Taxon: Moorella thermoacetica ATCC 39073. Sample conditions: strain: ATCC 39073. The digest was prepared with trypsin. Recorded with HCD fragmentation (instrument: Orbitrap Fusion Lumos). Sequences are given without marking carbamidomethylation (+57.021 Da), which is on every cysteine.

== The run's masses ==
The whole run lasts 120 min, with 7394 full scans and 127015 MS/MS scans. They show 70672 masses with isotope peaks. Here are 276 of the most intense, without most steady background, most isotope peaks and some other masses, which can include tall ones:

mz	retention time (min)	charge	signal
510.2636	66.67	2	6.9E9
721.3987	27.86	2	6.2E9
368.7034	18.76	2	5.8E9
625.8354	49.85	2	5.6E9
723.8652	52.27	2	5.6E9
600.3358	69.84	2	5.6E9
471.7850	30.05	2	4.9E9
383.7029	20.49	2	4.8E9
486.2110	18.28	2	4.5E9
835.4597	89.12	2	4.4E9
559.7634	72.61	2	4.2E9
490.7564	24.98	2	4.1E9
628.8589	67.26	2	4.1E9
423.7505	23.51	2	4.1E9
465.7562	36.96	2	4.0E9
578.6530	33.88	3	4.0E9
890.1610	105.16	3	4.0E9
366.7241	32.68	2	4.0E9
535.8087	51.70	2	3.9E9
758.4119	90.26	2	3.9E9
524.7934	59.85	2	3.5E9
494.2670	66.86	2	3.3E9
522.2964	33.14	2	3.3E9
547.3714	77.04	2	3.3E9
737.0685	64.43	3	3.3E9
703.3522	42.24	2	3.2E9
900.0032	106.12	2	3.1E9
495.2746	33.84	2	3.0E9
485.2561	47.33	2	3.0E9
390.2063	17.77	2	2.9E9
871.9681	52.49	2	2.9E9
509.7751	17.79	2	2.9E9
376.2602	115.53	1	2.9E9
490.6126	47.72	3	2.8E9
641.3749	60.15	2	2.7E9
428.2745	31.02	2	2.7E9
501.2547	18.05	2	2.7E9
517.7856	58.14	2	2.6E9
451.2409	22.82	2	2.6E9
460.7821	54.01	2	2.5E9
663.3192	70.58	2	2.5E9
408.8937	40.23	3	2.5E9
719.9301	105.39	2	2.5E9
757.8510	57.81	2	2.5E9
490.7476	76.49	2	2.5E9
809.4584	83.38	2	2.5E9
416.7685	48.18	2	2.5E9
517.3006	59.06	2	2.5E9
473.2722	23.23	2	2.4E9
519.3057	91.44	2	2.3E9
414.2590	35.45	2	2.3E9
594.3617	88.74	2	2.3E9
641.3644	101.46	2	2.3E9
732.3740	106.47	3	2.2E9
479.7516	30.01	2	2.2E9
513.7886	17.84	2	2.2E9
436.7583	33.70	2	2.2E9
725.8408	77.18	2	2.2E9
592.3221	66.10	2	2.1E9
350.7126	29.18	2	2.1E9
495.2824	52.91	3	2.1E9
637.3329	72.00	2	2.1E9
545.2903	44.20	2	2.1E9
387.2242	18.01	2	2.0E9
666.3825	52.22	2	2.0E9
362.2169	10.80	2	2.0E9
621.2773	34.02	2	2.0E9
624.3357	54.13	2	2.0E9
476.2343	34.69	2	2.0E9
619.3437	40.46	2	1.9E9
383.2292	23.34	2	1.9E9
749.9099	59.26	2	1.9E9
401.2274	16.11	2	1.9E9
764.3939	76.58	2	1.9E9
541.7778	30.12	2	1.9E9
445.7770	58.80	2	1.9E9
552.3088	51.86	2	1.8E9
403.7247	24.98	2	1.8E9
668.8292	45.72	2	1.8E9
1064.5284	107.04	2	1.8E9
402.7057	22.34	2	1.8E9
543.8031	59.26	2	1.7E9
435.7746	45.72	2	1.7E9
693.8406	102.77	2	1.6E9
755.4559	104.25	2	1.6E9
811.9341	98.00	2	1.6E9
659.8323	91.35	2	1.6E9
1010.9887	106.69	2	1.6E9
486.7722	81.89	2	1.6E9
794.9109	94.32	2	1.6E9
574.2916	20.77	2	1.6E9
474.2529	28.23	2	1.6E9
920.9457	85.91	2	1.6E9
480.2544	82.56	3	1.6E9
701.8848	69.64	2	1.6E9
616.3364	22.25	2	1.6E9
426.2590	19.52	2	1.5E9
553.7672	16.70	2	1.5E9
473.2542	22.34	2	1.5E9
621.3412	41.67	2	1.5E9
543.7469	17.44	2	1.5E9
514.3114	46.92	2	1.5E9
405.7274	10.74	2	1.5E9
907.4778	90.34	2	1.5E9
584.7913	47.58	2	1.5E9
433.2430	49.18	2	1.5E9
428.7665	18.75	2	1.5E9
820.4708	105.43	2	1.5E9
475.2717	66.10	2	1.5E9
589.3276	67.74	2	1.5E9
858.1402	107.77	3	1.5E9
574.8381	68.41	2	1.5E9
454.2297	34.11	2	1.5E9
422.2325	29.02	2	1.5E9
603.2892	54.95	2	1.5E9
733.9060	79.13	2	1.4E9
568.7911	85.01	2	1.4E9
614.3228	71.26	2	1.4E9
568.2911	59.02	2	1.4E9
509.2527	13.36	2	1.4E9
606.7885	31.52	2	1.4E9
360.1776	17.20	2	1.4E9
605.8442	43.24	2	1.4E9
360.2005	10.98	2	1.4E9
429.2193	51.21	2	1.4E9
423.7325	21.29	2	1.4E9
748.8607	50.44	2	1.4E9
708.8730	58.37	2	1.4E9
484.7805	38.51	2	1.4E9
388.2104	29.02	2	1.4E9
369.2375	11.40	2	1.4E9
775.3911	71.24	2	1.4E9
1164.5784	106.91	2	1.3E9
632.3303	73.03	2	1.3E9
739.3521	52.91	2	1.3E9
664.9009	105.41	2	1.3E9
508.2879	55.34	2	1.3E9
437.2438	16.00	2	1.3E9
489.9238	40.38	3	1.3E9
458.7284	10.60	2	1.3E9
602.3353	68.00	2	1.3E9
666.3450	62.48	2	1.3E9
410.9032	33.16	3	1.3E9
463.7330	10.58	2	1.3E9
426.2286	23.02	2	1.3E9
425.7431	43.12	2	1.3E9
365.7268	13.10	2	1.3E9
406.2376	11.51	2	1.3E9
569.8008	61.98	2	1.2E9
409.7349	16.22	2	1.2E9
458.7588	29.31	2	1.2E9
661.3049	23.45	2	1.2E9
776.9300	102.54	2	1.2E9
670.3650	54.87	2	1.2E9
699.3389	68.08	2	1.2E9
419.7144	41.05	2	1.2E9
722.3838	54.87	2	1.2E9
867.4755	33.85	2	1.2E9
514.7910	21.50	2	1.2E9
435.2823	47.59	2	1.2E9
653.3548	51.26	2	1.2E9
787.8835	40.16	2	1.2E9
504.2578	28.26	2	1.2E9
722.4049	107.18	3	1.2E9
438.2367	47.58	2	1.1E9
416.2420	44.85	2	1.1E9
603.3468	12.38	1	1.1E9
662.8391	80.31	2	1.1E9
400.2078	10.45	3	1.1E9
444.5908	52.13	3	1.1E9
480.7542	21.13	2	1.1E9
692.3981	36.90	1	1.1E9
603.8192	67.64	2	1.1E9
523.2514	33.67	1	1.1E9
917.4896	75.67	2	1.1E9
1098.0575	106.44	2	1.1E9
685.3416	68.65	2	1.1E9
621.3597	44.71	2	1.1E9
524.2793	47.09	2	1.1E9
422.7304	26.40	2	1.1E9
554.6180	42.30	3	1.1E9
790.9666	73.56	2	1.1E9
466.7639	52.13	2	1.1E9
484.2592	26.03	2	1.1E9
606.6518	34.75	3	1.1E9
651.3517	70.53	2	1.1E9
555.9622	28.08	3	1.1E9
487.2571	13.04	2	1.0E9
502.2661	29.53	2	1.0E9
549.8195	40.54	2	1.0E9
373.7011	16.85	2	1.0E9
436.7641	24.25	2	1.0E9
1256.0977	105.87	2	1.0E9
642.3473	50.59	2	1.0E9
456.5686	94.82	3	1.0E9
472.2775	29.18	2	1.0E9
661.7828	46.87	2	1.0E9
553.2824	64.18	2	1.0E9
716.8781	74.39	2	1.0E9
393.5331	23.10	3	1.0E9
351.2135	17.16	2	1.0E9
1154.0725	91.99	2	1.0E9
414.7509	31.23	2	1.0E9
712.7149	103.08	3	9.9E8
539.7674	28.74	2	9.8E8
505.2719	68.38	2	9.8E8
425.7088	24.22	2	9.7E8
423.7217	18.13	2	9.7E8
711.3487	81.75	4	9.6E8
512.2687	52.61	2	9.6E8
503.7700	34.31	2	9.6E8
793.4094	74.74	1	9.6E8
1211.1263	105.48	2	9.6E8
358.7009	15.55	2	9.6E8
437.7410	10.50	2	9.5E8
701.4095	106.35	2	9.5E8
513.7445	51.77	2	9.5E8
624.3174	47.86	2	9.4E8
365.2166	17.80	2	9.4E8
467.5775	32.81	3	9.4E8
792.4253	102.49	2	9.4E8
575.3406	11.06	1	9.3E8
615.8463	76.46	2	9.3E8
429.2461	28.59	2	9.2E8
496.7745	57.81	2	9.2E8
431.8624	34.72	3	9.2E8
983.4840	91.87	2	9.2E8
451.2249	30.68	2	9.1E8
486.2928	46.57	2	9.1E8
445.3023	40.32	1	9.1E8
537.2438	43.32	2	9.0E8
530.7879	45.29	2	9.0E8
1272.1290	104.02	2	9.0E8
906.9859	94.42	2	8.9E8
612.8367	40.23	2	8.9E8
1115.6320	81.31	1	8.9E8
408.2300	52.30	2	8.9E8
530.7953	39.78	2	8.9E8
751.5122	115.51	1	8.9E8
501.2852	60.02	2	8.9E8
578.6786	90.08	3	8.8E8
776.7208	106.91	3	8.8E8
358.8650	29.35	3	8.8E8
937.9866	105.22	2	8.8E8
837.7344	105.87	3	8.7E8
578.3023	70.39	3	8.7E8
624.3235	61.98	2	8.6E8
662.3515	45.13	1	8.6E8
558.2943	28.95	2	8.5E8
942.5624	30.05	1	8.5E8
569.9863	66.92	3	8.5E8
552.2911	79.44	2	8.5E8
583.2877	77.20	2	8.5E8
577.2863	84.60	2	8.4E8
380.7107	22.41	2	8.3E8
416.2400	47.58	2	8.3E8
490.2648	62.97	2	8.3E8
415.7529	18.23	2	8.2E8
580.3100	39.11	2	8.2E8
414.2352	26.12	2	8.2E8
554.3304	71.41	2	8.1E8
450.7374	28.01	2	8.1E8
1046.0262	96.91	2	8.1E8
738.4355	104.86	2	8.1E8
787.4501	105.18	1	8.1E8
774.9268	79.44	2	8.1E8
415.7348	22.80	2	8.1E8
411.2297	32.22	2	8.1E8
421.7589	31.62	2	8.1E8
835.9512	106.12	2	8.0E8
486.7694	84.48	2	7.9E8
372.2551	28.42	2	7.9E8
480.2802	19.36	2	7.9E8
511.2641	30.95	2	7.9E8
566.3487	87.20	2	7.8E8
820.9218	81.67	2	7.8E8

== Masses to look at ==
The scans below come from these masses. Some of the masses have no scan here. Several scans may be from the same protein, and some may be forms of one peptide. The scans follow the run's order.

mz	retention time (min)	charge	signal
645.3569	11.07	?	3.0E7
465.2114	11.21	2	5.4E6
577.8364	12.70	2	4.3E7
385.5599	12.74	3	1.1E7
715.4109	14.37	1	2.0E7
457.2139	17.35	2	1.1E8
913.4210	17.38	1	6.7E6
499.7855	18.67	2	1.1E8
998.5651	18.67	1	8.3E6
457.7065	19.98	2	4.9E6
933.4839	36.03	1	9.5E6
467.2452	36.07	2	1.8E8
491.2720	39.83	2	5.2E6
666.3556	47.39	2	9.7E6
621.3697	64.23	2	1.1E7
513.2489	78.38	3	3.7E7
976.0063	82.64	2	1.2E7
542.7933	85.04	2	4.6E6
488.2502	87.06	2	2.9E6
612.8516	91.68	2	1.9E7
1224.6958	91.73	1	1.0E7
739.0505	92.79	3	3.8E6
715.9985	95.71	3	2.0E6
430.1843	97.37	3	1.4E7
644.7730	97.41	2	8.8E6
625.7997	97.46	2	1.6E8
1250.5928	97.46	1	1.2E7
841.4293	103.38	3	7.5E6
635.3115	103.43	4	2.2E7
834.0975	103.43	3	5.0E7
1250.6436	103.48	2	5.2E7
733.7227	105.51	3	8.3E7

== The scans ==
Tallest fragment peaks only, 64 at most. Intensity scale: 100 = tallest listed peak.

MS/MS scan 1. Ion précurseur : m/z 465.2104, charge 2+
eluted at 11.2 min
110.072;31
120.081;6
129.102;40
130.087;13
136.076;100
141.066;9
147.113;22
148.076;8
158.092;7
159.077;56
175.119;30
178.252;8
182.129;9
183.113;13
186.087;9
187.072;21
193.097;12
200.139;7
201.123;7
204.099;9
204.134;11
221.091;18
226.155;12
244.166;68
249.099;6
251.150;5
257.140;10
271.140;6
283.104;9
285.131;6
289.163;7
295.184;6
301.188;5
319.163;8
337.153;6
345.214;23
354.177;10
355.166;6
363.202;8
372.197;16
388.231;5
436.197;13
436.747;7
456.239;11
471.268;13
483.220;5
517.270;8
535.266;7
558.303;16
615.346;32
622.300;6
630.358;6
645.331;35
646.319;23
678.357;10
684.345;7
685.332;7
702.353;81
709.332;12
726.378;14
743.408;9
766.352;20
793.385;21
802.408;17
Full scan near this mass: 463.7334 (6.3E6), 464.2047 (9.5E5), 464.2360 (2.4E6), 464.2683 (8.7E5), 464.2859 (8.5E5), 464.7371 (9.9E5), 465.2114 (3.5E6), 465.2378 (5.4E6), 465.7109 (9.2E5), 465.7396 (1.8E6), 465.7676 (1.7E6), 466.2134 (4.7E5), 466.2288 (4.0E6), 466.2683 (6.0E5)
What it could be: {"YGSSVNM[Oxidation]R": "99%"}
From: 5-hydroxybenzimidazole synthase BzaA (bzaA, Q2RHR4)
What each peak is:
- y1+, 175.12
- y3+, 436.20
- y4+, 535.27
- y5+, 622.30
- y6+, 709.33
- y6++, 355.17
- y7+, 766.35
- b2+, 221.09
- y1-NH3+, 158.09
- y3-CH4SO+, 372.20
- y4-CH4SO+, 471.27
- y5-CH4SO+, 558.30
- y6-CH4SO+, 645.33
- y7-CH4SO+, 702.35
- a2+, 193.10
- immonium Y, 136.08

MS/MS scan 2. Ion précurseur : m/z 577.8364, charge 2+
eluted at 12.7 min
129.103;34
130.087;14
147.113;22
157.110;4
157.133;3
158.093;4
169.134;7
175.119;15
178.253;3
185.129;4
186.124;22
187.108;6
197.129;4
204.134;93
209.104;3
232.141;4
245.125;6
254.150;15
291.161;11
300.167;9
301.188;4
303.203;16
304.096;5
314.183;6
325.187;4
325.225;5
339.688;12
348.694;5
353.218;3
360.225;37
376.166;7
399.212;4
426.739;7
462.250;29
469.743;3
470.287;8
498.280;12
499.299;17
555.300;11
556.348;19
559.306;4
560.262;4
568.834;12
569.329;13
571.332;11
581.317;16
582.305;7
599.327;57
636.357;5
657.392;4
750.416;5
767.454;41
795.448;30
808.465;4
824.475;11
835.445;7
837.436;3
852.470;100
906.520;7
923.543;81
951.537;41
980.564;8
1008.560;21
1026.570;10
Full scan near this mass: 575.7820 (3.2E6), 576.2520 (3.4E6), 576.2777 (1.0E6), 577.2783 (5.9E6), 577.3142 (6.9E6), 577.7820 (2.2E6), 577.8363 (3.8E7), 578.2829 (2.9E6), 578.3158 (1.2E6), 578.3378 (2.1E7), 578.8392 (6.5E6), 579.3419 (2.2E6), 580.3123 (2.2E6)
What it could be: {"RQNVTPVGVGK": "99%"}
From: 5-hydroxybenzimidazole synthase BzaA (bzaA, Q2RHR4)
What each peak is:
- y1+, 147.11
- y2+, 204.13
- y3+, 303.20
- y4+, 360.23
- y6+, 556.35
- y7+, 657.39
- b3+, 399.21
- b4+, 498.28
- b5+, 599.33
- b5++, 300.17
- b6++, 348.69
- b7+, 795.45
- b8+, 852.47
- b8++, 426.74
- b9+, 951.54
- b10+, 1008.56
- y1-H2O+, 129.10
- y1-NH3+, 130.09
- y2-H2O+, 186.12
- y2-NH3+, 187.11
- b5-H2O+, 581.32
- b5-NH3+, 582.31
- b5-H2O++, 291.16
- b6-H2O++, 339.69
- b8-NH3+, 835.45
- a4+, 470.29
- a5+, 571.33
- a7+, 767.45
- a8+, 824.48
- a9+, 923.54
- a10+, 980.56
- p-H2O++, 568.83
- int. PV-CO, 169.13
- int. PV, 197.13
- int. PVG, 254.15
- int. PVGV, 353.22

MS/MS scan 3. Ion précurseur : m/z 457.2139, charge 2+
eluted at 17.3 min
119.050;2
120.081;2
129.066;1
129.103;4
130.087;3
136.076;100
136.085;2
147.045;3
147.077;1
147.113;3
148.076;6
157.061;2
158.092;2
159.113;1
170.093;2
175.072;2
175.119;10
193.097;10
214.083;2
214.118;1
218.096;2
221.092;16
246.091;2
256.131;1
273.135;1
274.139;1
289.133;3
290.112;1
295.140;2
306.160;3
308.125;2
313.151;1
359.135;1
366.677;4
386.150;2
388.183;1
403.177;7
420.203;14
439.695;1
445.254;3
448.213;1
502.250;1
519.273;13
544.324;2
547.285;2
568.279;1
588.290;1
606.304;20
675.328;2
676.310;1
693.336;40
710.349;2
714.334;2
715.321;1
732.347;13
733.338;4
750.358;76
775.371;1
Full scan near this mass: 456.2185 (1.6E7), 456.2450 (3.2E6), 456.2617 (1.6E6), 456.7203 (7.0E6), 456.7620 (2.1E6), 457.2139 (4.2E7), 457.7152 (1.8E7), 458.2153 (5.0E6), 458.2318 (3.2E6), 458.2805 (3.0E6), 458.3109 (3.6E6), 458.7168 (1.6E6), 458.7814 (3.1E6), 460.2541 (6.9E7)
Relative to scan 1, the neutral mass is about 15.99 Da lighter. Recurring here: scan 1's b2+ and y1+. Shifted by that mass: that scan's y3+ to 420.20, y4+ to 519.27, y5+ to 606.30, y6+ to 693.34, y7+ to 750.36.
What it could be: {"YGSSVNMR": "99%"}
From: 5-hydroxybenzimidazole synthase BzaA (bzaA, Q2RHR4)
What each peak is:
- y1+, 175.12
- y2+, 306.16
- y3+, 420.20
- y4+, 519.27
- y5+, 606.30
- y6+, 693.34
- y7+, 750.36
- b2+, 221.09
- b3+, 308.13
- y1-NH3+, 158.09
- y2-NH3+, 289.13
- y3-NH3+, 403.18
- y4-NH3+, 502.25
- y5-H2O+, 588.29
- y5-NH3++, 295.14
- y6-H2O+, 675.33
- y6-NH3+, 676.31
- y7-H2O+, 732.35
- y7-NH3+, 733.34
- y7-H2O++, 366.68
- b3-H2O+, 290.11
- a2+, 193.10
- p-H2O++, 448.21
- int. SS-CO, 147.08
- int. SS-H2O, 157.06
- int. SS, 175.07
- int. VN, 214.12
- int. NM-CO, 218.10
- int. NM, 246.09
- int. SSV-H2O, 256.13
- int. SSV, 274.14
- int. SSVN, 388.18
- immonium Y, 136.08

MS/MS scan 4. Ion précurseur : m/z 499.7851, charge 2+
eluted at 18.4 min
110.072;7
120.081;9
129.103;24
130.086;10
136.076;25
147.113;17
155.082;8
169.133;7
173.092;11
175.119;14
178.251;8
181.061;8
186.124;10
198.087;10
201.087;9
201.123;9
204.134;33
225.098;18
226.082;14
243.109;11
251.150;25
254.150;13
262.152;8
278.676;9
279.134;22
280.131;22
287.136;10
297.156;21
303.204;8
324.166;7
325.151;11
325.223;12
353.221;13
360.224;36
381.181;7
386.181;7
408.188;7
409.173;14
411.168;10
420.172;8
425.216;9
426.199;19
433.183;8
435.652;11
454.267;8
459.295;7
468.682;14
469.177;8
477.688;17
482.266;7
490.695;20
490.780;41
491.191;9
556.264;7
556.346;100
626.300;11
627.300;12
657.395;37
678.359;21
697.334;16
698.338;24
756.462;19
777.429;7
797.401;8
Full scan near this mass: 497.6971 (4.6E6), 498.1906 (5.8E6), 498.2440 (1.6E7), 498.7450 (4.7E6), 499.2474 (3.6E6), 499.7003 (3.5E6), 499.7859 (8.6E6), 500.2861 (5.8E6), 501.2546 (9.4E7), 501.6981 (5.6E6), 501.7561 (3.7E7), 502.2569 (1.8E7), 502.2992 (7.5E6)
Relative to scan 2, the neutral mass is about 156.10 Da lighter. Shared peaks include scan 2's y1+, y2+, y3+, y4+, y6+ and y7+. Shifted by that mass: scan 2's b3+ to 243.11 (b2+ here).
What it could be: {"QNVTPVGVGK": "99%"}
From: 5-hydroxybenzimidazole synthase BzaA (bzaA, Q2RHR4)
What each peak is:
- y1+, 147.11
- y2+, 204.13
- y3+, 303.20
- y4+, 360.22
- y5+, 459.30
- y6+, 556.35
- y6++, 278.68
- y7+, 657.40
- y8+, 756.46
- b2+, 243.11
- y1-H2O+, 129.10
- y1-NH3+, 130.09
- y2-H2O+, 186.12
- b2-H2O+, 225.10
- b2-NH3+, 226.08
- b3-H2O+, 324.17
- b3-NH3+, 325.15
- b4-H2O+, 425.22
- b4-NH3+, 426.20
- b7-H2O+, 678.36
- b8-H2O+, 777.43
- p-H2O++, 490.78
- int. VT, 201.12
- int. PVG, 254.15
- int. PVGV, 353.22

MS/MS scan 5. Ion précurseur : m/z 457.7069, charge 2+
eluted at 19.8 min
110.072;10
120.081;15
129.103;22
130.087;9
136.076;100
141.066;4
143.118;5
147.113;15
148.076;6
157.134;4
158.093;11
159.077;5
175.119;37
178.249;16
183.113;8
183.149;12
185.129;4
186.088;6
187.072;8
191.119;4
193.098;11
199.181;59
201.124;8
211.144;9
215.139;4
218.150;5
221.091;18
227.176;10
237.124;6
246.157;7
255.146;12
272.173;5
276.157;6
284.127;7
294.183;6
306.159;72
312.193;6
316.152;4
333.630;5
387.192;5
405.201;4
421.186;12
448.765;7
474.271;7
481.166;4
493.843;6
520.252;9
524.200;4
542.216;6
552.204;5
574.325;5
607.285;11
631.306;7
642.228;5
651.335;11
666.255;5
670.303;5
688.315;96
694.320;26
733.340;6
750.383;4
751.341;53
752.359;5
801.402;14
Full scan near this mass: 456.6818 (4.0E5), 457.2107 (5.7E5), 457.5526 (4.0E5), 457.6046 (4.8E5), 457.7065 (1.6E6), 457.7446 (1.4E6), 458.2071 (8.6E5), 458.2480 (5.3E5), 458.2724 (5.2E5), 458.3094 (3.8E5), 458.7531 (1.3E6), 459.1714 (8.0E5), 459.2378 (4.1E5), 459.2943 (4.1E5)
Relative to scan 3, the neutral mass is about 0.99 Da heavier. Recurring here: scan 3's b2+, y1+ and y2+. Shifted by that mass: scan 3's y3+ to 421.19, y4+ to 520.25, y5+ to 607.29, y6+ to 694.32, y7+ to 751.34.
What it could be: {"YGSSVN[Deamidated]MR": "99%"}
From: 5-hydroxybenzimidazole synthase BzaA (bzaA, Q2RHR4)
What each peak is:
- y1+, 175.12
- y2+, 306.16
- y3+, 421.19
- y4+, 520.25
- y5+, 607.29
- y6+, 694.32
- y7+, 751.34
- b2+, 221.09
- y1-NH3+, 158.09
- a2+, 193.10
- immonium Y, 136.08

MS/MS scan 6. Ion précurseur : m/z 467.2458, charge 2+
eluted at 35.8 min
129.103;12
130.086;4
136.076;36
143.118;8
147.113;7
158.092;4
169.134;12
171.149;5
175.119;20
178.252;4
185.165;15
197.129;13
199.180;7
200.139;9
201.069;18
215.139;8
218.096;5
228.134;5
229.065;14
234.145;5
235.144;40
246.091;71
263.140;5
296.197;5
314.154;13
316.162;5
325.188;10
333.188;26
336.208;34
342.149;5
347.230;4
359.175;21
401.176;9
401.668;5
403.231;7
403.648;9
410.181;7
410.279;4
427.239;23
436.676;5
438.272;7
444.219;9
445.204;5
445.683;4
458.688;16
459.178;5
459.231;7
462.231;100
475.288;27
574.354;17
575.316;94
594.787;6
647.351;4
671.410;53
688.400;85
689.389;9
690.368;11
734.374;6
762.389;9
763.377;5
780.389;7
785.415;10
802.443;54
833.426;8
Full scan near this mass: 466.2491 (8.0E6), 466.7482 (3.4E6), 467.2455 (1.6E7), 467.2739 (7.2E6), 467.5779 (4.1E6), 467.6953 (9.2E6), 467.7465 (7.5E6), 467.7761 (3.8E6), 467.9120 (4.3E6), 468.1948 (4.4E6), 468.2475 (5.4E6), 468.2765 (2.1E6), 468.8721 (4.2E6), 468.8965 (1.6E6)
What it could be: {"MNLIESAR": "99%"}
From: 5-hydroxybenzimidazole synthase BzaA (bzaA, Q2RHR4)
What each peak is:
- y1+, 175.12
- y3+, 333.19
- y4+, 462.23
- y5+, 575.32
- y6+, 688.40
- y7+, 802.44
- b2+, 246.09
- b3+, 359.18
- y1-NH3+, 158.09
- y3-NH3+, 316.16
- y4-H2O+, 444.22
- y4-NH3+, 445.20
- y7-NH3+, 785.42
- b2-NH3+, 229.07
- b3-NH3+, 342.15
- a2+, 218.10
- int. NL-CO, 200.14
- int. NL, 228.13

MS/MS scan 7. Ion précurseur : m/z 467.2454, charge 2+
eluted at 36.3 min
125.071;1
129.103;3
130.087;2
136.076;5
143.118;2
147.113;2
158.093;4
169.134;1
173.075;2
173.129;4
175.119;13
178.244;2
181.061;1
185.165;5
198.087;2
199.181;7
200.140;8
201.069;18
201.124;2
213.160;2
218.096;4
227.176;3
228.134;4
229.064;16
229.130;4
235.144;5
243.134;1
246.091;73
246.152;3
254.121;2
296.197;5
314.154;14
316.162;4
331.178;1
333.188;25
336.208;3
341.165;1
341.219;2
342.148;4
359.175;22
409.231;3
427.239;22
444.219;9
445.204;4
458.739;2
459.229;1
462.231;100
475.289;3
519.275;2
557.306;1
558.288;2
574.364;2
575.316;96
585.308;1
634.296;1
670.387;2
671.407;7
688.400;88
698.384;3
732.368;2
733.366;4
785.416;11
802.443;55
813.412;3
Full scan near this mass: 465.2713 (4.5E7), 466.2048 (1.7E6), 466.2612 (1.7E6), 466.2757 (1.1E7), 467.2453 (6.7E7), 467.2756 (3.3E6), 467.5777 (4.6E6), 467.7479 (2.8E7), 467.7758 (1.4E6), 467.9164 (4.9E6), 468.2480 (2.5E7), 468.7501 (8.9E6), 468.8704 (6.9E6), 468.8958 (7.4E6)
Same precursor as scan 6 and at about the same time. Shared peaks include scan 6's b2+, b3+, y1+, y3+, y4+, y5+, y6+ and y7+.
What it could be: {"MNLIESAR": "99%"}
From: 5-hydroxybenzimidazole synthase BzaA (bzaA, Q2RHR4)
What each peak is:
- y1+, 175.12
- y3+, 333.19
- y4+, 462.23
- y5+, 575.32
- y6+, 688.40
- y7+, 802.44
- b2+, 246.09
- b3+, 359.18
- y1-NH3+, 158.09
- y2-NH3+, 229.13
- y3-NH3+, 316.16
- y4-H2O+, 444.22
- y4-NH3+, 445.20
- y5-H2O+, 557.31
- y5-NH3+, 558.29
- y6-H2O+, 670.39
- y7-NH3+, 785.42
- b2-NH3+, 229.06
- b3-H2O+, 341.17
- b3-NH3+, 342.15
- a2+, 218.10
- a3+, 331.18
- int. LI-CO, 199.18
- int. NL-CO, 200.14
- int. LI, 227.18
- int. NL, 228.13
- int. IE, 243.13
- int. NLI, 341.22

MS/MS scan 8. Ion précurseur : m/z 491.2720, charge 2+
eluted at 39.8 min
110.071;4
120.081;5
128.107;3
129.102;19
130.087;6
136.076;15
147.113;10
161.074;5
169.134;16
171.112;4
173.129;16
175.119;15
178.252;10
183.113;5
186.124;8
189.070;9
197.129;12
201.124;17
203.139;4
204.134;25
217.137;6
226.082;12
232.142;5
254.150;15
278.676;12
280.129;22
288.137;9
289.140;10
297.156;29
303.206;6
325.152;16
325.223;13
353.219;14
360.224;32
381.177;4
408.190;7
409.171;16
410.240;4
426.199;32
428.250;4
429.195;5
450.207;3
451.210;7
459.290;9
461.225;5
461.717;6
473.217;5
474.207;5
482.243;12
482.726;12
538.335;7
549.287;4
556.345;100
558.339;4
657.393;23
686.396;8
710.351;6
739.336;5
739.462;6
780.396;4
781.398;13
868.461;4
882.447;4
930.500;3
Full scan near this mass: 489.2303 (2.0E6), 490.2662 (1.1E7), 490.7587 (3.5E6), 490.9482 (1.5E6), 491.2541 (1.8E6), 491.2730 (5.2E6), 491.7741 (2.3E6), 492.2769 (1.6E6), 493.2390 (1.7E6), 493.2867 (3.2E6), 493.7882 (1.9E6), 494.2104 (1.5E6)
Compared with scan 4, the neutral mass is about 17.03 Da lighter. Shared peaks include that scan's y1+, y2+, y3+, y4+, y5+, y6+, y6++ and y7+. Moved by the same mass: scan 4's b2+ to 226.08.
What it could be: {"[Gln->pyro-Glu]-QNVTPVGVGK": "99%"}
From: 5-hydroxybenzimidazole synthase BzaA (bzaA, Q2RHR4)
What each peak is:
- y1+, 147.11
- y2+, 204.13
- y3+, 303.21
- y4+, 360.22
- y5+, 459.29
- y6+, 556.35
- y6++, 278.68
- y7+, 657.39
- b2+, 226.08
- b3+, 325.15
- b4+, 426.20
- y1-H2O+, 129.10
- y1-NH3+, 130.09
- y2-H2O+, 186.12
- b4-H2O+, 408.19
- b4-NH3+, 409.17
- a3+, 297.16
- int. PV-CO, 169.13
- int. VT-CO, 173.13
- int. VT-H2O, 183.11
- int. PV, 197.13
- int. VT, 201.12
- int. PVG, 254.15
- int. PVGV, 353.22
- int. PVGVG, 410.24

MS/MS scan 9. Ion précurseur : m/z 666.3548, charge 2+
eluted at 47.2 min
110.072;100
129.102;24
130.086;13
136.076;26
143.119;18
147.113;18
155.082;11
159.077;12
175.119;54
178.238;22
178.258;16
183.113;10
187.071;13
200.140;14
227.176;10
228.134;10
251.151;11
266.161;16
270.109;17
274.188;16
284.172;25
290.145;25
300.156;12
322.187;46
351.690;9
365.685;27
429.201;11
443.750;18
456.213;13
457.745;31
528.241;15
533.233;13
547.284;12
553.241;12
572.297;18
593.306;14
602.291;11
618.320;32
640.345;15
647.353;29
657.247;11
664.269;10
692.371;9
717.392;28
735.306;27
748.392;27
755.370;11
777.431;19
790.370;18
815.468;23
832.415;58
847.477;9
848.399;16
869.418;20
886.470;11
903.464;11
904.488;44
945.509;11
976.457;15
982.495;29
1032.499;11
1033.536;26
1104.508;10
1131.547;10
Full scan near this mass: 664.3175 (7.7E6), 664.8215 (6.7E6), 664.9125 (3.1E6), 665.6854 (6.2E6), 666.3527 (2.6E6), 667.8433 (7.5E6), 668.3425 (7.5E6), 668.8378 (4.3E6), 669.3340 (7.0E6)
What it could be: {"AVQEGVTPEFVR": "99%"}
From: 5-hydroxybenzimidazole synthase BzaA (bzaA, Q2RHR4)
What each peak is:
- y1+, 175.12
- y2+, 274.19
- y5+, 647.35
- y6+, 748.39
- y7+, 847.48
- y8+, 904.49
- y9+, 1033.54
- y8-H2O+, 886.47
- y8-H2O++, 443.75
- y10-H2O++, 572.30
- a2+, 143.12

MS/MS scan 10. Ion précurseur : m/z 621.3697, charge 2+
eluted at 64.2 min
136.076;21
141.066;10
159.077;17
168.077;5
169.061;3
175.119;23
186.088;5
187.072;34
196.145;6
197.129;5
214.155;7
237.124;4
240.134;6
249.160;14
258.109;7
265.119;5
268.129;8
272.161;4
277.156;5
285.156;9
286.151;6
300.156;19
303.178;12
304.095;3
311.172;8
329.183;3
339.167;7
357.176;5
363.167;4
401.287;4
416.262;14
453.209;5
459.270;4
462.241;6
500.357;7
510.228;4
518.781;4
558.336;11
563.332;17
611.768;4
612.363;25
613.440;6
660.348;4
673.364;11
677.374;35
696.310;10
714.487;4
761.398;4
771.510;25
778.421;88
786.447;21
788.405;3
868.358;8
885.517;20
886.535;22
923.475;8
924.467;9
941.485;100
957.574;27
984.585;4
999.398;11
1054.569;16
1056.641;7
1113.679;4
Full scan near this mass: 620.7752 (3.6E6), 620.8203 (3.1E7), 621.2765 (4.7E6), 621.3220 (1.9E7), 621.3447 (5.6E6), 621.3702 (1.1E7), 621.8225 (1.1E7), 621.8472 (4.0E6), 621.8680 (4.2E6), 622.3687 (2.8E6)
What it could be: {"QGVADGTIVILR": "90%"}
From: 5-hydroxybenzimidazole synthase BzaA (bzaA, Q2RHR4)
What each peak is:
- y1+, 175.12
- y3+, 401.29
- y4+, 500.36
- y5+, 613.44
- y6+, 714.49
- y7+, 771.51
- y8+, 886.54
- y9+, 957.57
- y10+, 1056.64
- b2+, 186.09
- b3+, 285.16
- b2-H2O+, 168.08
- b2-NH3+, 169.06
- b3-NH3+, 268.13
- b4-NH3+, 339.17
- b5-H2O+, 453.21
- b6-H2O+, 510.23
- p-H2O++, 612.36
- int. GTI, 272.16
Likely also present: GEIYTNFIQR/2 at m/z 620.82, with b2+ 187.07, b3+ 300.16, y2+ 303.18, y3+ 416.26, y4+ 563.33, y5+ 677.37, y6+ 778.42, y7+ 941.49, y8+ 1054.57

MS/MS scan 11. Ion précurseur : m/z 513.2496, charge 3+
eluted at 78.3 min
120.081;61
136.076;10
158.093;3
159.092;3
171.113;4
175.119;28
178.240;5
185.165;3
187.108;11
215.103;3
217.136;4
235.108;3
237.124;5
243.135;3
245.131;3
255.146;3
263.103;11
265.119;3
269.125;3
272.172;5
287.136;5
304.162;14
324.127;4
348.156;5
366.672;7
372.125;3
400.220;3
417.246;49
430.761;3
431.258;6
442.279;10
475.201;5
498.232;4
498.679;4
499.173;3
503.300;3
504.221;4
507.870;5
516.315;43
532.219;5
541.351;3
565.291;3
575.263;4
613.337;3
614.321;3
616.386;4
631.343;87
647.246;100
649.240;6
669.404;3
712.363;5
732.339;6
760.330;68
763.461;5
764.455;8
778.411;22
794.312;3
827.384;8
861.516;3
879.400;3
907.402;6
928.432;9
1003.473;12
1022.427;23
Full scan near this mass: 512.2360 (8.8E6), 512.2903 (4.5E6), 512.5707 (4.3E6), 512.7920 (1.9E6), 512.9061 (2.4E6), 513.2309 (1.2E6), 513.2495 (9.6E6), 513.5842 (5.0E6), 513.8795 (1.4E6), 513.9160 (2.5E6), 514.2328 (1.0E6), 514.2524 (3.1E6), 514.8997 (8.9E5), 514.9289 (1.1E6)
What it could be: {"MRDEDLFDVIER": "99%"}
From: 5-hydroxybenzimidazole synthase BzaA (bzaA, Q2RHR4)
What each peak is:
- y1+, 175.12
- y2+, 304.16
- y3+, 417.25
- y4+, 516.32
- y5+, 631.34
- y6+, 778.41
- b4+, 532.22
- b5+, 647.25
- b5++, 324.13
- b6+, 760.33
- b7+, 907.40
- b8+, 1022.43
- y1-NH3+, 158.09
- y2-NH3+, 287.14
- y3-NH3+, 400.22
- y5-H2O+, 613.34
- y5-NH3+, 614.32
- a4+, 504.22
- a6+, 732.34
- a7+, 879.40
- int. DV-CO, 187.11
- int. DV, 215.10
- int. FD-CO, 235.11
- int. IE, 243.14
- int. FD, 263.10
- immonium F, 120.08

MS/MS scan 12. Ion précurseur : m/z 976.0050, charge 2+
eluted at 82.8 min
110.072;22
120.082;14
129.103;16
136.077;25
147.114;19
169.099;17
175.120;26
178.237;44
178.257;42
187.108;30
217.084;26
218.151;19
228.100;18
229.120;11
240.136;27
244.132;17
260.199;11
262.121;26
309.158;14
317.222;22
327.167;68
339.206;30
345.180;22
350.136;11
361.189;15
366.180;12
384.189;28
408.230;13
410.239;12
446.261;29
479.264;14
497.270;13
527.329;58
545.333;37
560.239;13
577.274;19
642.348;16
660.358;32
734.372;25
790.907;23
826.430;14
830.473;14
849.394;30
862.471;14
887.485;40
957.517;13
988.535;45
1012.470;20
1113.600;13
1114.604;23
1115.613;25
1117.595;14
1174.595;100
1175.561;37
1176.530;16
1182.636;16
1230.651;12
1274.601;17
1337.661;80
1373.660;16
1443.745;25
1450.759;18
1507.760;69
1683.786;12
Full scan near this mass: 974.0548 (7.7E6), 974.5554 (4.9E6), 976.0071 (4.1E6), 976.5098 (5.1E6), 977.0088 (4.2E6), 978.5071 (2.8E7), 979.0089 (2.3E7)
What it could be: {"VSASVGLYGETGGIDVEVAK": "99%"}
From: 5-hydroxybenzimidazole synthase BzaA (bzaA, Q2RHR4)
What each peak is:
- y1+, 147.11
- y2+, 218.15
- y3+, 317.22
- y4+, 446.26
- y5+, 545.33
- y6+, 660.36
- y8+, 830.47
- y9+, 887.49
- y10+, 988.54
- y11+, 1117.60
- y12+, 1174.60
- y13+, 1337.66
- y14+, 1450.76
- y15+, 1507.76
- b2+, 187.11
- b4+, 345.18
- y1-H2O+, 129.10
- y6-H2O+, 642.35
- b2-H2O+, 169.10
- b3-H2O+, 240.14
- b4-H2O+, 327.17
- int. ID, 229.12
- int. SVG, 244.13
- int. YGE, 350.14
- immonium Y, 136.08

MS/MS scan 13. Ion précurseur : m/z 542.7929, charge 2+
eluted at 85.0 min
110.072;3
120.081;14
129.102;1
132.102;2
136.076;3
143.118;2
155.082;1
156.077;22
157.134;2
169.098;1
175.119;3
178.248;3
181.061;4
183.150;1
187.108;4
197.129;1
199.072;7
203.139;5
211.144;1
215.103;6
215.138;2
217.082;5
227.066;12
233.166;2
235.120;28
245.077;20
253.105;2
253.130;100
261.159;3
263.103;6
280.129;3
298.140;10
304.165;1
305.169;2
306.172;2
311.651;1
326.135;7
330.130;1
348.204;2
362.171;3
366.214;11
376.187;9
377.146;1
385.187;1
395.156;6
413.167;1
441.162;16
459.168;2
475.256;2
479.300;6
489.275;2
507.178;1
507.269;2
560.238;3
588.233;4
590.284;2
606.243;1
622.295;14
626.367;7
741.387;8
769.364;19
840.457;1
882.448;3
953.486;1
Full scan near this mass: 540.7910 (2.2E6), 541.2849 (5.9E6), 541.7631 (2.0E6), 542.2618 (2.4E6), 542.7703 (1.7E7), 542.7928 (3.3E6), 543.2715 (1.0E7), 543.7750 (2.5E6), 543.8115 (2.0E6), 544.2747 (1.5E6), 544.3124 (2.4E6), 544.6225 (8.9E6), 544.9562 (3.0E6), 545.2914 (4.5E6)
What it could be: {"HAAAGVDFLAL": "65%"}
From: 5-hydroxybenzimidazole synthase BzaA (bzaA, Q2RHR4), if the peptide is right
What each peak is:
- y1+, 132.10
- y2+, 203.14
- b6+, 507.27
- b7+, 622.30
- b7++, 311.65
- b8+, 769.36
- b8++, 385.19
- b9+, 882.45
- b10+, 953.49
- immonium H, 110.07
- immonium F, 120.08

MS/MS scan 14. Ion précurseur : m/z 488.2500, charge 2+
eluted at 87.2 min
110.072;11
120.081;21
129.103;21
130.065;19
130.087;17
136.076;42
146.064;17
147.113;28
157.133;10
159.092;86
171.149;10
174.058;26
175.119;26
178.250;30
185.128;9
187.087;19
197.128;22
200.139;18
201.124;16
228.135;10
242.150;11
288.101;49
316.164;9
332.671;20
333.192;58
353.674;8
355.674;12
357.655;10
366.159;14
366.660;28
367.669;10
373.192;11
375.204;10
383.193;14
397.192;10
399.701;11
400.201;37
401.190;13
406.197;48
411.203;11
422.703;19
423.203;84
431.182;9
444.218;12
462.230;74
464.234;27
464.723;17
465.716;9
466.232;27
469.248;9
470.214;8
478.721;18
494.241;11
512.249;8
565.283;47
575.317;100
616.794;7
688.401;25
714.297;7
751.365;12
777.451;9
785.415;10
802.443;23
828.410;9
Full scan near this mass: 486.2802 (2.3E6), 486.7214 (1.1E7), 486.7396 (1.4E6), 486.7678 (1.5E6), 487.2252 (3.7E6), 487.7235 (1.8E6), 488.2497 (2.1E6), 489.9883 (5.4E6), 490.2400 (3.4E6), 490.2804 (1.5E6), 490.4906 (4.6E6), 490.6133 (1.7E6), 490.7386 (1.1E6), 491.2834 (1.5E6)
Against scan 6, the neutral mass is about 42.01 Da heavier. The peaks in common include scan 6's y1+, y3+, y4+, y5+, y6+ and y7+. Moved by the same mass: scan 6's b2+ to 288.10, b3+ to 401.19.
What it could be: {"[Acetyl]-MNLIESAR": "99%"}
From: 5-hydroxybenzimidazole synthase BzaA (bzaA, Q2RHR4)
What each peak is:
- y1+, 175.12
- y3+, 333.19
- y4+, 462.23
- y5+, 575.32
- y6+, 688.40
- y7+, 802.44
- b1+, 174.06
- b2+, 288.10
- b3+, 401.19
- y3-NH3+, 316.16
- y4-H2O+, 444.22
- y7-NH3+, 785.42
- a1+, 146.06
- a3+, 373.19

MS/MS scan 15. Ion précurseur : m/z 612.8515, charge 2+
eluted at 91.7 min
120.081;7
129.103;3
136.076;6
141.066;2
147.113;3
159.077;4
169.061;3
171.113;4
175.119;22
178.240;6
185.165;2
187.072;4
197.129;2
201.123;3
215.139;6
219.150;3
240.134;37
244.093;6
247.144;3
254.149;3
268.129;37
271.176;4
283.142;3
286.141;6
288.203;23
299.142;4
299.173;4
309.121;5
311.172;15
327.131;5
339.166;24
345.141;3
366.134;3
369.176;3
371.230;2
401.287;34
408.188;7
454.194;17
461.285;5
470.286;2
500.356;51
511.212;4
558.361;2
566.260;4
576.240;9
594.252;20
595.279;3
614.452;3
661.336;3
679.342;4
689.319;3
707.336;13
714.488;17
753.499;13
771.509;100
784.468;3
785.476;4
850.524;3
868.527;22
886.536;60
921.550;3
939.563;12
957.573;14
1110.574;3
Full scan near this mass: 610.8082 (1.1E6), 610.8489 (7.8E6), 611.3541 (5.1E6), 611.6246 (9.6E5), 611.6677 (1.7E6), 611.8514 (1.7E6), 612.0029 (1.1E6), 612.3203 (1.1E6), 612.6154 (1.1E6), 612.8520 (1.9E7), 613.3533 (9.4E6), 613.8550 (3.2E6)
Compared with scan 10, this peptide measures about 17.04 Da lighter. Shared peaks include that scan's y1+, y3+, y4+, y6+, y7+, y8+ and y9+.
What it could be: {"[Gln->pyro-Glu]-QGVADGTIVILR": "99%"}
From: 5-hydroxybenzimidazole synthase BzaA (bzaA, Q2RHR4)
What each peak is:
- y1+, 175.12
- y2+, 288.20
- y3+, 401.29
- y4+, 500.36
- y6+, 714.49
- y7+, 771.51
- y8+, 886.54
- y9+, 957.57
- b2+, 169.06
- b3+, 268.13
- b4+, 339.17
- b5+, 454.19
- b6+, 511.21
- y2-NH3+, 271.18
- y7-H2O+, 753.50
- y8-H2O+, 868.53
- y9-H2O+, 939.56
- y9-H2O++, 470.29
- b7-H2O+, 594.25
- b8-H2O+, 707.34
- a2+, 141.07
- a3+, 240.13
- a4+, 311.17
- int. GT, 159.08
- int. VA, 171.11
- int. AD, 187.07
- int. TI-H2O, 197.13
- int. TI, 215.14
- int. ADG, 244.09
- int. VAD, 286.14
- int. ADGT, 345.14
- int. GTIV, 371.23

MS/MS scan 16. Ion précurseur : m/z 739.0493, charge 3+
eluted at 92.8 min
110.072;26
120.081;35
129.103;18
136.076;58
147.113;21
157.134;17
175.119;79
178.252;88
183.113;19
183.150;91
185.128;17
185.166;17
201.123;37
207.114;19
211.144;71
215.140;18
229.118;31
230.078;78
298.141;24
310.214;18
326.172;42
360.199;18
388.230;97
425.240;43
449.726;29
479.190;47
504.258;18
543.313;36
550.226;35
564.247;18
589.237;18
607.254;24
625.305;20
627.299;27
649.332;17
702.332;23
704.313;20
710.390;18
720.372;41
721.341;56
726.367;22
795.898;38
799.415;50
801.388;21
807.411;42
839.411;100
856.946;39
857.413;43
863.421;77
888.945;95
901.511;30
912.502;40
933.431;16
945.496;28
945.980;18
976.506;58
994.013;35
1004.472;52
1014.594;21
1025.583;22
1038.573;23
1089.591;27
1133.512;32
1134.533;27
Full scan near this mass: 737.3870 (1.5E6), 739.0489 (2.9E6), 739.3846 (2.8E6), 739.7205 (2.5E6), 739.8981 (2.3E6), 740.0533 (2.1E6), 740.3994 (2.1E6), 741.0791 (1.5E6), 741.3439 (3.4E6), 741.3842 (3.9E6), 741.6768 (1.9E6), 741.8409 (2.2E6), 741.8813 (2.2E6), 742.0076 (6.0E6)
What it could be: {"IDPLVSYGGSHLIGWM[Oxidation]LANR": "99%"}
From: 5-hydroxybenzimidazole synthase BzaA (bzaA, Q2RHR4)
What each peak is:
- y1+, 175.12
- y3+, 360.20
- y7+, 863.42
- y8+, 976.51
- y9+, 1089.59
- y14++, 795.90
- y15++, 839.41
- y16++, 888.95
- y17++, 945.50
- y18++, 994.01
- b2+, 229.12
- b3+, 326.17
- y8-CH4SO+, 912.50
- y15-CH4SO++, 807.41
- y16-CH4SO++, 856.95
- a2+, 201.12
- int. PLV, 310.21
- int. DPLV, 425.24
- immonium H, 110.07
- immonium Y, 136.08

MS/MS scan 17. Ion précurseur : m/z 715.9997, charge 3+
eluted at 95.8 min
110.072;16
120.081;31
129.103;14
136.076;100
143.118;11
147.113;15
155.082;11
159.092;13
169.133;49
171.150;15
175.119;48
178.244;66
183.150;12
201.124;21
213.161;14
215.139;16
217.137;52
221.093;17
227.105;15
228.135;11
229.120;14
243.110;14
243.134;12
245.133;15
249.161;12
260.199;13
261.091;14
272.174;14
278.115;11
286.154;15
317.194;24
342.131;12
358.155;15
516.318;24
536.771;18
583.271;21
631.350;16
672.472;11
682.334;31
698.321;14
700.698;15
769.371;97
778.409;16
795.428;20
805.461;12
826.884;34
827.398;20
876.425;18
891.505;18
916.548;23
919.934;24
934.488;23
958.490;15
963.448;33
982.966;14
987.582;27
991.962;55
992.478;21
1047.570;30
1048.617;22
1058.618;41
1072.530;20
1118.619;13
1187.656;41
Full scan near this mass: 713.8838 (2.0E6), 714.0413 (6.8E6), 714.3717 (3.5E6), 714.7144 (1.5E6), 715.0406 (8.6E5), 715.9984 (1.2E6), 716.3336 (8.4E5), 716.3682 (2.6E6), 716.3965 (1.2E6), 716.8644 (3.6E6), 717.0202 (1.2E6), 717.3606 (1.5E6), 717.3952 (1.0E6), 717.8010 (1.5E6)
Against scan 11, this peptide measures about 608.25 Da heavier. The peaks in common include scan 11's y1+, y4+ and y6+.
What it could be: {"YGSSVN[Deamidated]MRDEDLFDVIER": "99%"}
From: 5-hydroxybenzimidazole synthase BzaA (bzaA, Q2RHR4)
What each peak is:
- y1+, 175.12
- y4+, 516.32
- y6+, 778.41
- y7+, 891.51
- y12++, 769.37
- y13++, 826.88
- y14++, 876.43
- y15++, 919.93
- y16++, 963.45
- y17++, 991.96
- b2+, 221.09
- y2-H2O+, 286.15
- y17-H2O++, 982.97
- immonium F, 120.08
- immonium Y, 136.08

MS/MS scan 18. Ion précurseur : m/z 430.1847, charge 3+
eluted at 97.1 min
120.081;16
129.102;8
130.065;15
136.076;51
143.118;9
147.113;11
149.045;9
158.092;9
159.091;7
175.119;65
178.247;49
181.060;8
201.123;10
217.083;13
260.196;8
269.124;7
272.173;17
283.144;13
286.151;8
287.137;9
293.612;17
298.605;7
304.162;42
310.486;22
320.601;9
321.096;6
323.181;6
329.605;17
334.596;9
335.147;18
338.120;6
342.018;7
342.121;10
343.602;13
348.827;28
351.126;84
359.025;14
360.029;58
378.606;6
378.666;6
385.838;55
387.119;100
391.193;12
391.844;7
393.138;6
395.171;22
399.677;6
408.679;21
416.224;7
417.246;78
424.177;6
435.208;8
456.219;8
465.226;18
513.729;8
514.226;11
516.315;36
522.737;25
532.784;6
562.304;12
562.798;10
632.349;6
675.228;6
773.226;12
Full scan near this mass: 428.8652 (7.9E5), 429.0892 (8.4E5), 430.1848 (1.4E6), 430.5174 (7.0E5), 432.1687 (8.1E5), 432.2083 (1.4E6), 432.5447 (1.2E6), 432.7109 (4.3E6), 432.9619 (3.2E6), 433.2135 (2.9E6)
Against scan 11, this peptide measures about 249.19 Da lighter. Recurring here: scan 11's y1+, y2+, y3+ and y4+. Shifted by that mass: that scan's b8+ to 773.23 (b6+ here).
What it could be: {"DEDLFDVIER with a calcium ion in place of two protons (+37.947 Da) (unlocalised)": "90%"}
From: 5-hydroxybenzimidazole synthase BzaA (bzaA, Q2RHR4)
What each peak is:
- y1+, 175.12
- y2+, 304.16
- y3+, 417.25
- y4+, 516.32
- y5++, 335.15
- y6++, 408.68
- y7++, 465.23
- y7+++, 310.49
- y8++, 522.74
- y8+++, 348.83
- y9+++, 391.84
- b6+, 773.23
- y1-NH3+, 158.09
- y2-H2O+, 286.15
- y2-NH3+, 287.14
- y6-H2O++, 399.68
- y7-H2O++, 456.22
- y8-H2O++, 513.73
- y8-NH3++, 514.23
- a2+, 217.08
- p-H2O+++, 424.18
- immonium F, 120.08

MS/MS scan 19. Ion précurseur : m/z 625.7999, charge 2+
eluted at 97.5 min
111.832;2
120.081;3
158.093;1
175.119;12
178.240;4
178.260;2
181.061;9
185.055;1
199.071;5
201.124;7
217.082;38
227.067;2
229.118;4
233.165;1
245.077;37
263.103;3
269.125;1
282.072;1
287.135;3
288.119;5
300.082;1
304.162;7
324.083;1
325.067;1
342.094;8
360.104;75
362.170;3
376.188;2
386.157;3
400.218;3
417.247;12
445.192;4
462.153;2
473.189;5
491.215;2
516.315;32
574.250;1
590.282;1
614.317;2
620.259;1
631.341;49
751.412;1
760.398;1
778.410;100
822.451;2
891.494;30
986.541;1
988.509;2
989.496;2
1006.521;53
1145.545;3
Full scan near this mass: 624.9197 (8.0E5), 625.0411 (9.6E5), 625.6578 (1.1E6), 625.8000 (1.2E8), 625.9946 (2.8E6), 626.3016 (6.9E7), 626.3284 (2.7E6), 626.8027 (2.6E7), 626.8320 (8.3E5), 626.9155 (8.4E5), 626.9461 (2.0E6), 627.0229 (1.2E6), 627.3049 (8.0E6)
Compared with scan 18, this peptide measures about 37.95 Da lighter. Shared peaks include that scan's y1+, y2+, y3+ and y4+.
What it could be: {"DEDLFDVIER": "99%"}
From: 5-hydroxybenzimidazole synthase BzaA (bzaA, Q2RHR4)
What each peak is:
- y1+, 175.12
- y2+, 304.16
- y3+, 417.25
- y4+, 516.32
- y5+, 631.34
- y6+, 778.41
- y7+, 891.49
- y8+, 1006.52
- b2+, 245.08
- b3+, 360.10
- b4+, 473.19
- b5+, 620.26
- y1-NH3+, 158.09
- y2-NH3+, 287.14
- y3-NH3+, 400.22
- y5-NH3+, 614.32
- y6-H2O+, 760.40
- y8-H2O+, 988.51
- y8-NH3+, 989.50
- b2-H2O+, 227.07
- b3-H2O+, 342.09
- a2+, 217.08
- a4+, 445.19
- int. DL-CO, 201.12
- int. DL, 229.12
- int. FD, 263.10
- int. FDV, 362.17
- int. DLF, 376.19
- int. DLFD, 491.22
- immonium F, 120.08

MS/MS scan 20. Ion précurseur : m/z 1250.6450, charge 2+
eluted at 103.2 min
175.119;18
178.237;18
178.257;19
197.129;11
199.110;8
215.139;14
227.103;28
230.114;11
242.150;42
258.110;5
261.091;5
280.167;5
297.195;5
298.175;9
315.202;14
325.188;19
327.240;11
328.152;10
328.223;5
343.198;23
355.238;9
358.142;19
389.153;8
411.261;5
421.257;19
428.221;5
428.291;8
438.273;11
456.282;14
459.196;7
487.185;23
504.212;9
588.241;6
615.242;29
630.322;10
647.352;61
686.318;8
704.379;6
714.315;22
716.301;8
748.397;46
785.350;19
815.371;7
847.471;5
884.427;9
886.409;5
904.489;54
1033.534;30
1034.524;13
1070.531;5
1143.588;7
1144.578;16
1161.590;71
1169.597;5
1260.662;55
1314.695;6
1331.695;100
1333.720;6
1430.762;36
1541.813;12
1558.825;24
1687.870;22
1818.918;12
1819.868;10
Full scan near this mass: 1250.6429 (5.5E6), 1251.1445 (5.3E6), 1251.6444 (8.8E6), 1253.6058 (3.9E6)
Relative to scan 9, the neutral mass is about 1168.58 Da heavier. Shared peaks include scan 9's y1+, y5+, y6+, y7+, y8+ and y9+.
What it could be: {"AGLITPEMEQVAVQEGVTPEFVR": "99%"}
From: 5-hydroxybenzimidazole synthase BzaA (bzaA, Q2RHR4)
What each peak is:
- y1+, 175.12
- y3+, 421.26
- y5+, 647.35
- y6+, 748.40
- y7+, 847.47
- y8+, 904.49
- y9+, 1033.53
- y10+, 1161.59
- y11+, 1260.66
- y12+, 1331.70
- y13+, 1430.76
- y14+, 1558.83
- y15+, 1687.87
- y16+, 1818.92
- b3+, 242.15
- b4+, 355.24
- b5+, 456.28
- b10+, 1070.53
- b11+, 1169.60
- y5-NH3+, 630.32
- y10-H2O+, 1143.59
- y14-NH3+, 1541.81
- b5-H2O+, 438.27
- a4+, 327.24
- a5+, 428.29
- int. IT-H2O, 197.13
- int. TP, 199.11
- int. IT, 215.14
- int. PE, 227.10
- int. EQ-CO, 230.11
- int. EQ, 258.11
- int. EM, 261.09
- int. VTP-H2O, 280.17
- int. VTP, 298.18
- int. TPE, 328.15
- int. LIT, 328.22
- int. PEM, 358.14
- int. MEQ, 389.15
- int. PEME, 487.19
- int. PEMEQ, 615.24
- int. PEMEQV, 714.32

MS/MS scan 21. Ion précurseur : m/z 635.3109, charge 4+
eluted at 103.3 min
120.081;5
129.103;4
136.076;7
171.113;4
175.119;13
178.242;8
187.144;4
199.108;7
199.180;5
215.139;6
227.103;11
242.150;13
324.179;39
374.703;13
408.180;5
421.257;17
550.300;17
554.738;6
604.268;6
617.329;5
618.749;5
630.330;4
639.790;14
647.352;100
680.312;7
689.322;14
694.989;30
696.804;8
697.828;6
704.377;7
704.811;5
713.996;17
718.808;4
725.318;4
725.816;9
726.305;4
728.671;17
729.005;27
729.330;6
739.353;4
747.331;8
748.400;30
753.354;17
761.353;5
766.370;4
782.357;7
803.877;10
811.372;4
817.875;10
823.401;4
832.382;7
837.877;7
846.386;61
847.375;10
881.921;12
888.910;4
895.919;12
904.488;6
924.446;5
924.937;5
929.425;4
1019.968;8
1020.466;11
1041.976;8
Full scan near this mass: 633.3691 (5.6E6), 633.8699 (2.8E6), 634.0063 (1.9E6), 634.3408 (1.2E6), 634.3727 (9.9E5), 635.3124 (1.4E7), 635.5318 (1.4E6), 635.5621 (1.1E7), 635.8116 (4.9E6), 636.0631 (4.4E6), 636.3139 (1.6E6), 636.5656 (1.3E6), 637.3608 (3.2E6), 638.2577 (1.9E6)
What it could be: {"AGLITPEMEQVAVQEGVTPEFVR with a calcium ion in place of two protons (+37.947 Da); the site is not settled": "40%"}
From: 5-hydroxybenzimidazole synthase BzaA (bzaA, Q2RHR4), if the peptide is right
What each peak is:
- y1+, 175.12
- y3+, 421.26
- y4+, 550.30
- y5+, 647.35
- y5++, 324.18
- y6+, 748.40
- y6++, 374.70
- y8+, 904.49
- y18++, 1041.98
- b3+, 242.15
- y5-NH3+, 630.33
- immonium F, 120.08

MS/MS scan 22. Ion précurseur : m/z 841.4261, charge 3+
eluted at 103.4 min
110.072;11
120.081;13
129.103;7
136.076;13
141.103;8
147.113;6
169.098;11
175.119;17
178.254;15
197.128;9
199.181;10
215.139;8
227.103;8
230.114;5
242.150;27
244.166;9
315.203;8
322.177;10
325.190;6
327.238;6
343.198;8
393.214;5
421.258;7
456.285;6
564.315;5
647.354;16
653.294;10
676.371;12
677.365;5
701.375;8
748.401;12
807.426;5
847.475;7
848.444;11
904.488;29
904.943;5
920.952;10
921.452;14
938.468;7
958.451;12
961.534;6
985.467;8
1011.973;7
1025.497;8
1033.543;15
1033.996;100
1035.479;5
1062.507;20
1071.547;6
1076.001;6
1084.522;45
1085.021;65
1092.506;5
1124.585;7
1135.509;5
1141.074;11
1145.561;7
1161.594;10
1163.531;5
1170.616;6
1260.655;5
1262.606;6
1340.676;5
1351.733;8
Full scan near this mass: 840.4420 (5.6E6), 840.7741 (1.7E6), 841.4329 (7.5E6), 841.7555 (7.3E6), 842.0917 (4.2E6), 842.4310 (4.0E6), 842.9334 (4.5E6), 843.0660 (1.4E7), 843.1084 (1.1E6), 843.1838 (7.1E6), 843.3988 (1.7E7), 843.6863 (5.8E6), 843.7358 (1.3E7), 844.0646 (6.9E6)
Against scan 20, this peptide measures about 21.98 Da heavier. Shared peaks include that scan's y3+, y5+, y6+, y7+, y8+, y9+, y10+ and y11+. Shifted by that mass: that scan's b10+ to 1092.51.
What it could be: {"AGLITPEMEQVAVQEGVTPEFVR with a sodium ion in place of a proton (+21.982 Da) (unlocalised)": "90%"}
From: 5-hydroxybenzimidazole synthase BzaA (bzaA, Q2RHR4)
What each peak is:
- y1+, 175.12
- y3+, 421.26
- y5+, 647.35
- y6+, 748.40
- y7+, 847.48
- y8+, 904.49
- y9+, 1033.54
- y10+, 1161.59
- y11+, 1260.66
- y16++, 920.95
- y17++, 985.47
- y18++, 1034.00
- y19++, 1084.52
- y20++, 1141.07
- b3+, 242.15
- b5+, 456.29
- b10+, 1092.51
- b12+, 1262.61
- y18-NH3++, 1025.50
- y19-NH3++, 1076.00
- int. IT-H2O, 197.13
- int. IT, 215.14
- int. PE, 227.10
- immonium F, 120.08
- y16++ M+1, 921.45
- y19++ M+1, 1085.02

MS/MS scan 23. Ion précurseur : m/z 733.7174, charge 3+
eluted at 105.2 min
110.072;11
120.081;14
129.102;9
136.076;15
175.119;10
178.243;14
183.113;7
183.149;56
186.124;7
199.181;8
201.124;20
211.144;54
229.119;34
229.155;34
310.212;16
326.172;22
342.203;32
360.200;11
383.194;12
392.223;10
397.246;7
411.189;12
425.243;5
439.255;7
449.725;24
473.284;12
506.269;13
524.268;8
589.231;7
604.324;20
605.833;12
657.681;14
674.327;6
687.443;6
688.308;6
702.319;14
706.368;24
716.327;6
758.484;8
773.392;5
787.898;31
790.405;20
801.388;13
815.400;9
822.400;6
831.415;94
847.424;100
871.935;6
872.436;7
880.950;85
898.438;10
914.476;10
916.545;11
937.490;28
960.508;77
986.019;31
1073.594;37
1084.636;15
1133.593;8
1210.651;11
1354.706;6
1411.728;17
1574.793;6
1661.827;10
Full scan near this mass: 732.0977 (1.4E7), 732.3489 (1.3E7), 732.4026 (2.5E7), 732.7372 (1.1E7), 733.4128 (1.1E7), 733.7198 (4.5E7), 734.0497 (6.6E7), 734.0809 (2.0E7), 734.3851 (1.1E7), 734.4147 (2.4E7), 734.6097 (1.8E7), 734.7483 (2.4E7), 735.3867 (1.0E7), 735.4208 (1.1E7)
Relative to scan 16, this peptide measures about 16.00 Da lighter. The peaks in common include scan 16's b2+, b3+, y1+ and y3+. Shifted by that mass, divided by the ion's charge: that scan's y7+ to 847.42, y8+ to 960.51, y9+ to 1073.59, y14++ to 787.90, y15++ to 831.42.
What it could be: {"IDPLVSYGGSHLIGWMLANR": "99%"}
From: 5-hydroxybenzimidazole synthase BzaA (bzaA, Q2RHR4)
What each peak is:
- y1+, 175.12
- y3+, 360.20
- y4+, 473.28
- y5+, 604.32
- y6+, 790.41
- y7+, 847.42
- y8+, 960.51
- y9+, 1073.59
- y10+, 1210.65
- y10++, 605.83
- y12+, 1354.71
- y13+, 1411.73
- y13++, 706.37
- y14+, 1574.79
- y14++, 787.90
- y15+, 1661.83
- y15++, 831.42
- y16++, 880.95
- y17++, 937.49
- y18++, 986.02
- y18+++, 657.68
- b2+, 229.12
- b3+, 326.17
- b4+, 439.26
- y16-NH3++, 872.44
- a2+, 201.12
- int. PL-CO, 183.15
- int. PL, 211.14
- int. PLV, 310.21
- int. PLVS, 397.25
- int. DPLV, 425.24
- immonium H, 110.07
- immonium Y, 136.08

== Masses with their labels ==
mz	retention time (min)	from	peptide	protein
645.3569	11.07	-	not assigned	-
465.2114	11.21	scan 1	YGSSVNM[Oxidation]R	bzaA
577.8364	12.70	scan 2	RQNVTPVGVGK	bzaA
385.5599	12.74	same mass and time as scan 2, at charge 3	RQNVTPVGVGK	bzaA
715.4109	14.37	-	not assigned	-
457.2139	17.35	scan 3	YGSSVNMR	bzaA
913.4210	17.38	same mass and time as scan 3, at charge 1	YGSSVNMR	bzaA
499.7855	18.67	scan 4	QNVTPVGVGK	bzaA
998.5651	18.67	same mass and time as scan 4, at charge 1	QNVTPVGVGK	bzaA
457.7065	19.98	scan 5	YGSSVN[Deamidated]MR	bzaA
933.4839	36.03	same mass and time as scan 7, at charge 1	MNLIESAR	bzaA
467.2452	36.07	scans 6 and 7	MNLIESAR	bzaA
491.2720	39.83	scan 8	[Gln->pyro-Glu]-QNVTPVGVGK	bzaA
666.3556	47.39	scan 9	AVQEGVTPEFVR	bzaA
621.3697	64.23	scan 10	QGVADGTIVILR	bzaA
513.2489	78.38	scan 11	MRDEDLFDVIER	bzaA
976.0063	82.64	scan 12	VSASVGLYGETGGIDVEVAK	bzaA
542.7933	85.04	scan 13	HAAAGVDFLAL (uncertain)	bzaA, if the peptide is right
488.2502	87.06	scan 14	[Acetyl]-MNLIESAR	bzaA
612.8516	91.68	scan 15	[Gln->pyro-Glu]-QGVADGTIVILR	bzaA
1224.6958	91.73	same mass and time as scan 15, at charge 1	[Gln->pyro-Glu]-QGVADGTIVILR	bzaA
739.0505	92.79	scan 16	IDPLVSYGGSHLIGWM[Oxidation]LANR	bzaA
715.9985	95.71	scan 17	YGSSVN[Deamidated]MRDEDLFDVIER	bzaA
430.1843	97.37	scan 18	DEDLFDVIER + a calcium ion in place of two protons (+37.947 Da) (site open)	bzaA
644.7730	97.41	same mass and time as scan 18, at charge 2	DEDLFDVIER, carrying a calcium ion in place of two protons (+37.947 Da) at an undetermined site	bzaA
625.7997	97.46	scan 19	DEDLFDVIER	bzaA
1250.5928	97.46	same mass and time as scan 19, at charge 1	DEDLFDVIER	bzaA
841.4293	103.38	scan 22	AGLITPEMEQVAVQEGVTPEFVR, carrying a sodium ion in place of a proton (+21.982 Da) at an undetermined site	bzaA
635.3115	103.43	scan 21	AGLITPEMEQVAVQEGVTPEFVR plus a calcium ion in place of two protons (+37.947 Da), site not determined (only a guess)	bzaA, if the peptide is right
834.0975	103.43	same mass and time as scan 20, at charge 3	AGLITPEMEQVAVQEGVTPEFVR	bzaA
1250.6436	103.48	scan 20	AGLITPEMEQVAVQEGVTPEFVR	bzaA
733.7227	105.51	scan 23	IDPLVSYGGSHLIGWMLANR	bzaA

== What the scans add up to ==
- Scans 1, 2, 3, 4, 5, 6, 7, 8, 9, 10, 11, 12, 14, 15, 16, 17, 18, 19, 20, 22 and 23: 12 peptides of 5-hydroxybenzimidazole synthase BzaA (bzaA, Q2RHR4). These scans cover residues 1-43, 47-57, 63-82, 134-151 and 180-199 of its 432 residues. Scans 13 and 21 may belong here too.